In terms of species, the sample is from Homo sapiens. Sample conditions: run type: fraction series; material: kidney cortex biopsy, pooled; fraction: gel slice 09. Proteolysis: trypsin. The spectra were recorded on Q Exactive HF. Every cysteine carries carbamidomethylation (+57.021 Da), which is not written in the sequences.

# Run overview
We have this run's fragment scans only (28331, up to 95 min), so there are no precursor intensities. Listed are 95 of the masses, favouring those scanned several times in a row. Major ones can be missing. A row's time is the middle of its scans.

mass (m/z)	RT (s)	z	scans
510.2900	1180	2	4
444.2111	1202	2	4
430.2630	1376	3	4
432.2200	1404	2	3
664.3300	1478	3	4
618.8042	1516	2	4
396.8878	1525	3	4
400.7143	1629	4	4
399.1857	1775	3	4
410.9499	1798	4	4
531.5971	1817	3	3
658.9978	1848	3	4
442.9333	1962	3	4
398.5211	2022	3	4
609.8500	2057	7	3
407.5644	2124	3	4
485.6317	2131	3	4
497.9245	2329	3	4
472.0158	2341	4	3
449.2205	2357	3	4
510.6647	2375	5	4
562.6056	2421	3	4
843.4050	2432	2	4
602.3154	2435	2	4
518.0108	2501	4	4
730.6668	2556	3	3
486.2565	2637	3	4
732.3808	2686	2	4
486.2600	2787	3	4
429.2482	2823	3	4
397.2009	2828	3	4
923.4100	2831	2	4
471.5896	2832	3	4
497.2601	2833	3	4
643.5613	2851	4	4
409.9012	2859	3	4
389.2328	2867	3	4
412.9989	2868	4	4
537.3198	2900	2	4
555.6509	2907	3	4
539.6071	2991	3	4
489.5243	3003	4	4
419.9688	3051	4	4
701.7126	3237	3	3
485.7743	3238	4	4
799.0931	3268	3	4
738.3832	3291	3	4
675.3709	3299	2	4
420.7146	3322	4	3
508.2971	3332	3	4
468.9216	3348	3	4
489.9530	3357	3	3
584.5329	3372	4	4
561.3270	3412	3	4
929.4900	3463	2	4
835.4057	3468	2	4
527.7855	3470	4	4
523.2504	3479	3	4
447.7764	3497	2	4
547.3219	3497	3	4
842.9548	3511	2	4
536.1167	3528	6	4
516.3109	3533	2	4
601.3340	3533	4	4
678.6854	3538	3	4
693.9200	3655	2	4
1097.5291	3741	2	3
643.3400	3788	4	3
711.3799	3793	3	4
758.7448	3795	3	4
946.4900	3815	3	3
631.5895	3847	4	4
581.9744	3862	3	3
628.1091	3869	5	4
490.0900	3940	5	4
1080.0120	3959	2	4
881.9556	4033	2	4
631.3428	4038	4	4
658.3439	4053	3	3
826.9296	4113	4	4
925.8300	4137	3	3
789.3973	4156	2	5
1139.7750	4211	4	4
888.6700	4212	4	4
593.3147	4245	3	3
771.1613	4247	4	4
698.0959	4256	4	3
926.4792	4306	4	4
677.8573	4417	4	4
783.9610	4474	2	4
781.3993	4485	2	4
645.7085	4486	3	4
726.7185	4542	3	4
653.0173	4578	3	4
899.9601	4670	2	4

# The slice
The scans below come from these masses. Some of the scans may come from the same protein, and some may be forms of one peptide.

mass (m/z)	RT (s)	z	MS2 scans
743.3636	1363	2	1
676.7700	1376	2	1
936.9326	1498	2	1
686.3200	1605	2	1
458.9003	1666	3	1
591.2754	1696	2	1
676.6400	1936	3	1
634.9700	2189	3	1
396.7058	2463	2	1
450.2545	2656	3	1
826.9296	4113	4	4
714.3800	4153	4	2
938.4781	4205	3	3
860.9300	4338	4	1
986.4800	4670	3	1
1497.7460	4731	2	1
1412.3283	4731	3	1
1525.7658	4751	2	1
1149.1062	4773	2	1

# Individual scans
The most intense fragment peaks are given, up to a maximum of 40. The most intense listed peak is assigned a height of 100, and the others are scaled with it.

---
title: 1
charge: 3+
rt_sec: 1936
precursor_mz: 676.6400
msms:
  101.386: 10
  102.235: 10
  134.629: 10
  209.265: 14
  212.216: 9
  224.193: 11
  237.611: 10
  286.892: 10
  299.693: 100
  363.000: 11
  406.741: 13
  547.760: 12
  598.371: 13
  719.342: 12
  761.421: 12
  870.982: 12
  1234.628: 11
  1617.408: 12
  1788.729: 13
Candidates, best first:
#1 EAENFHEEDDVDVRPAR 60%
#2 something else 40%
Identified fragments: 299.693 = y5++, 406.741 = y7++, 598.371 = y5, 719.342 = y12++

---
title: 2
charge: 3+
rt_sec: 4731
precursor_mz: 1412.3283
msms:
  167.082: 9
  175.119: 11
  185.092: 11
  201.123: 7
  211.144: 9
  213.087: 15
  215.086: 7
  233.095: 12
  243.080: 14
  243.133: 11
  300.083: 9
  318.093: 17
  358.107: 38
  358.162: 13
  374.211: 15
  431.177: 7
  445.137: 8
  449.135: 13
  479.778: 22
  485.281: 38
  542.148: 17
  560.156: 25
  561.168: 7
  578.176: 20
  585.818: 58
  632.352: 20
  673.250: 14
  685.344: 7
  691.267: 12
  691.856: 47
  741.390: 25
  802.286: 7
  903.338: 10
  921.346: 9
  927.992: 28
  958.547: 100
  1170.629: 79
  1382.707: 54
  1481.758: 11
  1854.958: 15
Candidates, best first:
#1 EMDSDIETMQQTIEDLEVASDPLYVPDPDPTKFPVNR 90%
Identified fragments: 175.119 = y1, 185.092 = int. DP-CO, 211.144 = int. PL, 213.087 = int. DP, 233.095 = a2, 243.080 = b2-H2O, 243.133 = int. IE, 300.083 = int. DSD-H2O, 318.093 = int. DSD, 358.107 = b3-H2O, 358.162 = int. DIE, 431.177 = int. DSDI, 445.137 = b4-H2O, 449.135 = int. MDSD, 479.778 = y8++, 485.281 = y4, 578.176 = b5, 585.818 = y10++, 632.352 = y5, 673.250 = b6-H2O, 691.267 = b6, 691.856 = y12++, 741.390 = y13++, 802.286 = b7-H2O, 903.338 = b8-H2O, 921.346 = b8, 927.992 = y16++, 958.547 = y8, 1170.629 = y10, 1382.707 = y12, 1854.958 = y16

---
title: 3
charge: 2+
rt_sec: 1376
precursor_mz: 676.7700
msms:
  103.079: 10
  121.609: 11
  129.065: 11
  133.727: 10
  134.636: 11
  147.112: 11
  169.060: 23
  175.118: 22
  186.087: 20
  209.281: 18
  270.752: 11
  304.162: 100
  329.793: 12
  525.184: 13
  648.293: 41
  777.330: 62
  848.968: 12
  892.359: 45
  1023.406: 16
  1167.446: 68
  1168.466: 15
Candidates, best first:
#1 GQGSMDEGTADER 99%
Identified fragments: 169.060 = b2-NH3, 175.118 = y1, 186.087 = b2, 304.162 = y2, 648.293 = y6, 777.330 = y7, 892.359 = y8, 1023.406 = y9, 1167.446 = y11

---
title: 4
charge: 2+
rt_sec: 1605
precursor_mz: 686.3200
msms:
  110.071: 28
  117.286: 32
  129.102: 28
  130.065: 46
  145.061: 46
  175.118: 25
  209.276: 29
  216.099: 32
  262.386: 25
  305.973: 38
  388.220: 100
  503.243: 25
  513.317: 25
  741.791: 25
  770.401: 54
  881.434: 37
Candidates, best first:
#1 SGAEEQGPIDGPSK 90%
Identified fragments: 129.102 = y1-H2O, 145.061 = b2, 216.099 = b3, 388.220 = y4, 503.243 = y5, 770.401 = y8, 881.434 = y9-NH3

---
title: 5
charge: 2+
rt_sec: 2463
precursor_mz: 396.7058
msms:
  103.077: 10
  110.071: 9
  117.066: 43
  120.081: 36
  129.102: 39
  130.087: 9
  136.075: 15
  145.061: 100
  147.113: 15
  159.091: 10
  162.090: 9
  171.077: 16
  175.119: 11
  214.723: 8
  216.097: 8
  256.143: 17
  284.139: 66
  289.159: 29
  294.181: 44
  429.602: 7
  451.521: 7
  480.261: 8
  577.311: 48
Candidates, best first:
#1 SGAPWFK 99%
Identified fragments: 117.066 = a2, 120.081 = F immonium, 129.102 = y1-H2O, 130.087 = y1-NH3, 145.061 = b2, 147.113 = y1, 159.091 = W immonium, 216.097 = b3, 256.143 = int. PW-CO, 284.139 = int. PW, 289.159 = y4++, 294.181 = y2, 480.261 = y3, 577.311 = y4

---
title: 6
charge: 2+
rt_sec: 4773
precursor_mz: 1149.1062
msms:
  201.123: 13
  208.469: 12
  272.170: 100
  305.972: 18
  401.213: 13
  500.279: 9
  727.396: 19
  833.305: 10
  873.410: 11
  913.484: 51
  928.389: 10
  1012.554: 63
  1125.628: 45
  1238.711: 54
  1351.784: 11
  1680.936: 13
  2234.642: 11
Candidates, best first:
#1 DLGSDETDLILLVWQVVEPR 99%
Identified fragments: 201.123 = a2, 272.170 = y2, 401.213 = y3, 500.279 = y4, 727.396 = y6, 833.305 = b8, 913.484 = y7, 928.389 = b9-H2O, 1012.554 = y8, 1125.628 = y9, 1238.711 = y10, 1351.784 = y11, 1680.936 = y14

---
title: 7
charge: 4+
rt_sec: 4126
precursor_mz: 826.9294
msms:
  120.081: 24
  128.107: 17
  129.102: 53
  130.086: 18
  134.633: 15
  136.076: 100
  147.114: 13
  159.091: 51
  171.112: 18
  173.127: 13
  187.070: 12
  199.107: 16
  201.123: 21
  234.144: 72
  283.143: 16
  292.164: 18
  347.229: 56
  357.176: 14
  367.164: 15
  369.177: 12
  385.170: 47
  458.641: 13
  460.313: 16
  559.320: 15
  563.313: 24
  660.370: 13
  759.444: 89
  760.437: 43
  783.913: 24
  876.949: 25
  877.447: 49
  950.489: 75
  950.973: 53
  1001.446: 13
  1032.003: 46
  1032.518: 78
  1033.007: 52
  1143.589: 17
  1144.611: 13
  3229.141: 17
Candidates, best first:
#1 VTYKAPVPTGEVYFADSFDRGTLSGWILSK 90%
Identified fragments: 120.081 = F immonium, 129.102 = y1-H2O, 130.086 = y1-NH3, 136.076 = Y immonium, 147.114 = y1, 159.091 = W immonium, 171.112 = int. PT-CO, 173.127 = a2, 187.070 = int. GE, 199.107 = int. PT, 201.123 = b2, 234.144 = y2, 292.164 = int. YK, 347.229 = y3, 385.170 = int. PTGE, 460.313 = y4, 563.313 = b5, 660.370 = b6, 759.444 = b7, 783.913 = y14++, 876.949 = y16++, 877.447 = y16++ isotope, 950.489 = y17++, 1032.003 = y18++, 1143.589 = b11

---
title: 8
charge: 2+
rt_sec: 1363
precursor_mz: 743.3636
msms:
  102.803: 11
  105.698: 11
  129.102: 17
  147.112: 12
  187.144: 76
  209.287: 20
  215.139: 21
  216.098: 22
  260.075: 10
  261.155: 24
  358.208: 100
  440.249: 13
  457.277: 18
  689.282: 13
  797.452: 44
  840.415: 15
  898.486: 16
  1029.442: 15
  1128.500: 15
Candidates, best first:
#1 SGAEDQTPKDVPNK 99%
Identified fragments: 129.102 = y1-H2O, 147.112 = y1, 216.098 = b3, 261.155 = y2, 358.208 = y3, 440.249 = y4-NH3, 457.277 = y4, 797.452 = y7, 1029.442 = b10

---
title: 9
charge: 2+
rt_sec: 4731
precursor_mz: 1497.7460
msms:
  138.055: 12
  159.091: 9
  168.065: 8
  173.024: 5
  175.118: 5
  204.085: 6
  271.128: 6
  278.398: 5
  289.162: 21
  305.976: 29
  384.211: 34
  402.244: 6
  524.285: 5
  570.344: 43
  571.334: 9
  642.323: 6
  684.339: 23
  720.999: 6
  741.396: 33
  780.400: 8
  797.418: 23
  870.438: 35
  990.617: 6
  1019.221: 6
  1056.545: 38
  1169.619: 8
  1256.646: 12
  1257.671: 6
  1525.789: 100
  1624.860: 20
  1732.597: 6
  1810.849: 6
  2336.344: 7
Candidates, best first:
#1 [Acetyl]-LDLWNLNNDTEVPTASISVEGNPALNR 85%
#2 something else 15%
Identified fragments: 159.091 = W immonium, 175.118 = y1, 271.128 = b2, 289.162 = y2, 384.211 = b3, 402.244 = y3, 684.339 = b5, 741.396 = y7, 780.400 = b6-NH3, 797.418 = b6, 870.438 = y8, 1056.545 = y10, 1169.619 = y11, 1256.646 = y12, 1525.789 = y15, 1624.860 = y16

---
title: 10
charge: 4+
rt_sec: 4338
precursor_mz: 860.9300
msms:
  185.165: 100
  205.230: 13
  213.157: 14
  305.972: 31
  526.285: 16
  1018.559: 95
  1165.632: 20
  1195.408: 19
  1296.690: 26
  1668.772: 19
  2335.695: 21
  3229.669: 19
Candidates, best first:
#1 VIDELSSCHAVLSTQLADAMMFPITQFKER selected as M+3 55%
#2 something else 45%
Identified fragments: 185.165 = a2, 213.157 = b2, 1018.559 = y8, 1165.632 = y9, 1296.690 = y10

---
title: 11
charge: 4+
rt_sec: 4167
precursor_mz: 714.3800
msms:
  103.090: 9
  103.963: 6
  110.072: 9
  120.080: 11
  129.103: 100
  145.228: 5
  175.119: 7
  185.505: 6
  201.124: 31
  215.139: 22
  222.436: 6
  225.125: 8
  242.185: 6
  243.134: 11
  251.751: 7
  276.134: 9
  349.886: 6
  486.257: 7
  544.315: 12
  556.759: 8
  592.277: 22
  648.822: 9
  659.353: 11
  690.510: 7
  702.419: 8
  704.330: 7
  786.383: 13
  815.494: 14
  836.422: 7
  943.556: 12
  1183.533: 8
Candidates, best first:
#1 DLKEILTLKEVFQIASNDHDAAINR selected as M+1 85%
#2 something else 15%
Identified fragments: 110.072 = H immonium, 120.080 = F immonium, 175.119 = y1, 201.124 = a2, 486.257 = b4, 544.315 = y5, 556.759 = y10++, 592.277 = y11++, 648.822 = y12++, 659.353 = y6, 704.330 = y13-NH3++, 786.383 = y14++

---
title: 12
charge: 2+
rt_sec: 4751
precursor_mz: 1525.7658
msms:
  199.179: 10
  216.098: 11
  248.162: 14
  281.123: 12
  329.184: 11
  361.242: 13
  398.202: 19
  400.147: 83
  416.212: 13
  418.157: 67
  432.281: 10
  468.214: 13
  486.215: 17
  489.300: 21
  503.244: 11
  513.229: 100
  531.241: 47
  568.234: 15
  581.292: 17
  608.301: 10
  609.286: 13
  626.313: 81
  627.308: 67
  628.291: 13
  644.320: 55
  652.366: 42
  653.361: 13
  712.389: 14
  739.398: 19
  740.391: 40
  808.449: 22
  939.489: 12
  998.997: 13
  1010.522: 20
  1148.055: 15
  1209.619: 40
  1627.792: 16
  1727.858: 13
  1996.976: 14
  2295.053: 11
Candidates, best first:
#1 DSNTILLPSNPGDVTSMVAQAMGVYGALTK 90%
Identified fragments: 216.098 = int. NT, 248.162 = y2, 361.242 = y3, 400.147 = b4-H2O, 416.212 = int. SNTI, 418.157 = b4, 432.281 = y4, 489.300 = y5, 503.244 = a5, 513.229 = b5-H2O, 531.241 = b5, 568.234 = int. PSNPGD, 626.313 = b6-H2O, 627.308 = b6-NH3, 644.320 = b6, 652.366 = y6, 739.398 = b7-H2O, 740.391 = b7-NH3, 808.449 = y8, 939.489 = y9, 1010.522 = y10, 1209.619 = b12, 1627.792 = y16

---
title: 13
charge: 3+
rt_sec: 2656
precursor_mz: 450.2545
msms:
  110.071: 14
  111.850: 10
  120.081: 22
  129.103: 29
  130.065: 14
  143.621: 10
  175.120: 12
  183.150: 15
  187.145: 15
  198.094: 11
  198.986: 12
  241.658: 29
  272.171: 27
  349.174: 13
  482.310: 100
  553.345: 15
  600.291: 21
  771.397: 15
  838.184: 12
Candidates, best first:
#1 ADRWAPVAPLPR 99%
Identified fragments: 175.120 = y1, 241.658 = y4++, 272.171 = y2, 349.174 = b6++, 482.310 = y4, 553.345 = y5, 600.291 = b5

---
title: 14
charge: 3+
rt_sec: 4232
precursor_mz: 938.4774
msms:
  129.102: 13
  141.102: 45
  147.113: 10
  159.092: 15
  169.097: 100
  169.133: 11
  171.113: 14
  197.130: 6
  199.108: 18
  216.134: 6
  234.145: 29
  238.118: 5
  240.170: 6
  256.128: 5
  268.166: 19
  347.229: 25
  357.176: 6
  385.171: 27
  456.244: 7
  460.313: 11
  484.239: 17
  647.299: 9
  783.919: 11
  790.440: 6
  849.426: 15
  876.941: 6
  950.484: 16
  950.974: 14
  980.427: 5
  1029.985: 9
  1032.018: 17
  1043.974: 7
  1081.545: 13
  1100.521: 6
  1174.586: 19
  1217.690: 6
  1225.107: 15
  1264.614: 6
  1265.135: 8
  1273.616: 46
Against scan 7, this peptide measures about 491.28 Da lighter. Recurring here: that scan's y1, y2, y3, y4, y14++, y16++, y17++ and y18++. Moved by the same mass: that scan's b6 to 169.097 (b2 here), b7 to 268.166 (b3 here).
Candidates, best first:
#1 APVPTGEVYFADSFDRGTLSGWILSK 99%
Identified fragments: 129.102 = y1-H2O, 141.102 = a2, 147.113 = y1, 159.092 = W immonium, 169.097 = b2, 169.133 = int. PV-CO, 171.113 = int. PT-CO, 197.130 = int. PV, 199.108 = int. PT, 216.134 = y2-H2O, 234.145 = y2, 238.118 = int. PTG-H2O, 240.170 = a3, 256.128 = int. PTG, 268.166 = b3, 347.229 = y3, 385.171 = int. PTGE, 460.313 = y4, 484.239 = int. PTGEV, 647.299 = int. PTGEVY, 783.919 = y14++, 790.440 = y7, 849.426 = y23+++, 876.941 = y16++, 950.484 = y17++, 1032.018 = y18++, 1081.545 = y19++, 1174.586 = y21++, 1217.690 = y11, 1225.107 = y22++, 1264.614 = y23-H2O++

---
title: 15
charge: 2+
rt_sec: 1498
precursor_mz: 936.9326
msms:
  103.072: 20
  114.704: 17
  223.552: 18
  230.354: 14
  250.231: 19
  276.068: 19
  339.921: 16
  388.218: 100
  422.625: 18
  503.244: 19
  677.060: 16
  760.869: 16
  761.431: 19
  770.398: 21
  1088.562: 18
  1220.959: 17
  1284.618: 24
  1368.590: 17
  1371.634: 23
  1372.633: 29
Relative to scan 4, the neutral mass is about 501.23 Da heavier. Shared peaks include that scan's y4, y5 and y8.
Candidates, best first:
#1 DGSNKSGAEEQGPIDGPSK 90%
Identified fragments: 388.218 = y4, 503.244 = y5, 770.398 = y8, 1371.634 = y14, 1372.633 = y14 isotope

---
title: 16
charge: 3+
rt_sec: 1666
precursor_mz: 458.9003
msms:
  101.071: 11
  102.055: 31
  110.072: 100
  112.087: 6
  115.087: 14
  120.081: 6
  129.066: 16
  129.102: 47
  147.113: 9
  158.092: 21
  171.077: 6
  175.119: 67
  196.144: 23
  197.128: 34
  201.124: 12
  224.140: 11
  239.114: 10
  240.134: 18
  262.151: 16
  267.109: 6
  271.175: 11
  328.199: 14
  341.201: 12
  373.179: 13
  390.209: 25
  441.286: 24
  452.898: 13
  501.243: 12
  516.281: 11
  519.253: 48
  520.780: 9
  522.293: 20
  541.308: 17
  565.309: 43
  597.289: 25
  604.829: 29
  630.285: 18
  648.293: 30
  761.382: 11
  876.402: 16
Candidates, best first:
#1 QIEKDLEEQSR 99%
Identified fragments: 101.071 = a1, 102.055 = E immonium, 112.087 = R-NH3 immonium, 158.092 = y1-NH3, 175.119 = y1, 224.140 = b2-H2O, 262.151 = y2, 373.179 = y3-NH3, 390.209 = y3, 452.898 = p-H2O+++, 501.243 = y4-H2O, 519.253 = y4, 597.289 = b5-NH3, 630.285 = y5-H2O, 648.293 = y5, 761.382 = y6, 876.402 = y7

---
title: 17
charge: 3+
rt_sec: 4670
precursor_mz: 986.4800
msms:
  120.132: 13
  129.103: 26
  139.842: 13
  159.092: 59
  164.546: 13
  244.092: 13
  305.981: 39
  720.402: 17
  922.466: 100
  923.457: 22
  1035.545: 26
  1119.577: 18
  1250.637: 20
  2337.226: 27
Candidates, best first:
#1 IAKENLDVFCEAWESQISDMSTLLR selected as M+2 50%
#2 IAKEN[Deamidated]LDVFCEAWESQISDMSTLLR selected as M+1 10%
#3 something else 40%
A deamidated peptide is hard to tell from a heavier isotope of the unmodified one.
Identified fragments for the leading candidate: 159.092 = W immonium, 244.092 = int. EN, 720.402 = y6, 922.466 = y8, 1035.545 = y9, 1250.637 = y11

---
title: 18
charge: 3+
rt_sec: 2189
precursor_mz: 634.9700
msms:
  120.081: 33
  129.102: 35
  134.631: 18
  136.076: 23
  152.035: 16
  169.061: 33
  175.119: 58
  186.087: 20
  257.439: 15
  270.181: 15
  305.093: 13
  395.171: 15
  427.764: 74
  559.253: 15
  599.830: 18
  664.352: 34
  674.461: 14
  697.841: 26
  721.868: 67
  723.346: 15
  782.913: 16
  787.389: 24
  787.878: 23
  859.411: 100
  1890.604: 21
Candidates, best first:
#1 GQGSMDEGTADERAPLIR 90%
Identified fragments: 169.061 = b2-NH3, 175.119 = y1, 186.087 = b2, 427.764 = y7++, 599.830 = y11++, 664.352 = y12++, 721.868 = y13++, 787.389 = y14++, 859.411 = y16++

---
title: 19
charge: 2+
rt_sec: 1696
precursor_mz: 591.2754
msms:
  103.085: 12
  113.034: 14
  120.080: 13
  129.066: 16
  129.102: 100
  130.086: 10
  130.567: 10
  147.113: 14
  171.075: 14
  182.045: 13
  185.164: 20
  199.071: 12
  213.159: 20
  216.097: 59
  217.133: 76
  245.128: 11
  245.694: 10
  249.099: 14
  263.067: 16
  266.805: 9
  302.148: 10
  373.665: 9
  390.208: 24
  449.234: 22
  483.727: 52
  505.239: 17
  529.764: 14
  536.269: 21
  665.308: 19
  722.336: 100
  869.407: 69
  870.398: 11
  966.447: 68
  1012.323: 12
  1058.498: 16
Candidates, best first:
#1 TNPFGESGGSTK 99%
Identified fragments: 120.080 = F immonium, 129.102 = y1-H2O, 130.086 = y1-NH3, 147.113 = y1, 199.071 = b2-NH3, 216.097 = b2, 217.133 = int. PF-CO, 245.128 = int. PF, 302.148 = int. PFG, 449.234 = y5, 483.727 = y10++, 536.269 = y6, 665.308 = y7, 722.336 = y8, 869.407 = y9, 966.447 = y10

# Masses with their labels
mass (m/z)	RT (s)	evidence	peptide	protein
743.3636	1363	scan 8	SGAEDQTPKDVPNK	TGOLN2
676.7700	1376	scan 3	GQGSMDEGTADER	SCARB2
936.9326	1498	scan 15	DGSNKSGAEEQGPIDGPSK	TGOLN2
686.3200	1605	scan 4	SGAEEQGPIDGPSK	TGOLN2
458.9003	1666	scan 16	QIEKDLEEQSR	APPL1
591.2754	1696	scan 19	TNPFGESGGSTK	APPL1
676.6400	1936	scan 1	EAENFHEEDDVDVRPAR (uncertain)	NEXN, if the peptide is right
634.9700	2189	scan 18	GQGSMDEGTADERAPLIR	SCARB2
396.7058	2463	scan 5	SGAPWFK	NEXN
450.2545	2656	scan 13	ADRWAPVAPLPR	KBTBD11
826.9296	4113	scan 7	VTYKAPVPTGEVYFADSFDRGTLSGWILSK	CANX
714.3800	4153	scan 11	DLKEILTLKEVFQIASNDHDAAINR selected as M+1	APPL1
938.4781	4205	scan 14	APVPTGEVYFADSFDRGTLSGWILSK	CANX
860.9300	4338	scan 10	VIDELSSCHAVLSTQLADAMMFPITQFKER selected as M+3 (uncertain)	APPL1, if the peptide is right
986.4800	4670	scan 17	IAKENLDVFCEAWESQISDMSTLLR selected as M+2 (uncertain)	CTNNAL1, if the peptide is right
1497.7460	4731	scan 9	[Acetyl]-LDLWNLNNDTEVPTASISVEGNPALNR	DYNC1I2
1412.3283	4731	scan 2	EMDSDIETMQQTIEDLEVASDPLYVPDPDPTKFPVNR	APPL1
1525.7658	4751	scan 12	DSNTILLPSNPGDVTSMVAQAMGVYGALTK	STOML2
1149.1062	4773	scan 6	DLGSDETDLILLVWQVVEPR	ESRP2

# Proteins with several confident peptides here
- Scans 2, 11, 16 and 19: 4 peptides of DCC-interacting protein 13-alpha (APPL1, Q9UKG1). These scans cover residues 122-146, 239-275, 479-490 and 658-668 of its 709 residues. Scan 10 may belong here too.
- Scans 3 and 18: 2 peptides of Lysosome membrane protein 2 (SCARB2, Q14108). These scans cover residues 460-477 of its 478 residues.
- Scans 4, 8 and 15: 3 peptides of Trans-Golgi network integral membrane protein 2 (TGOLN2, O43493). These scans cover residues 196-209 and 219-237 of its 437 residues.
- Scans 7 and 14: 2 peptides of Calnexin (CANX, P27824). These scans cover residues 58-87 of its 592 residues.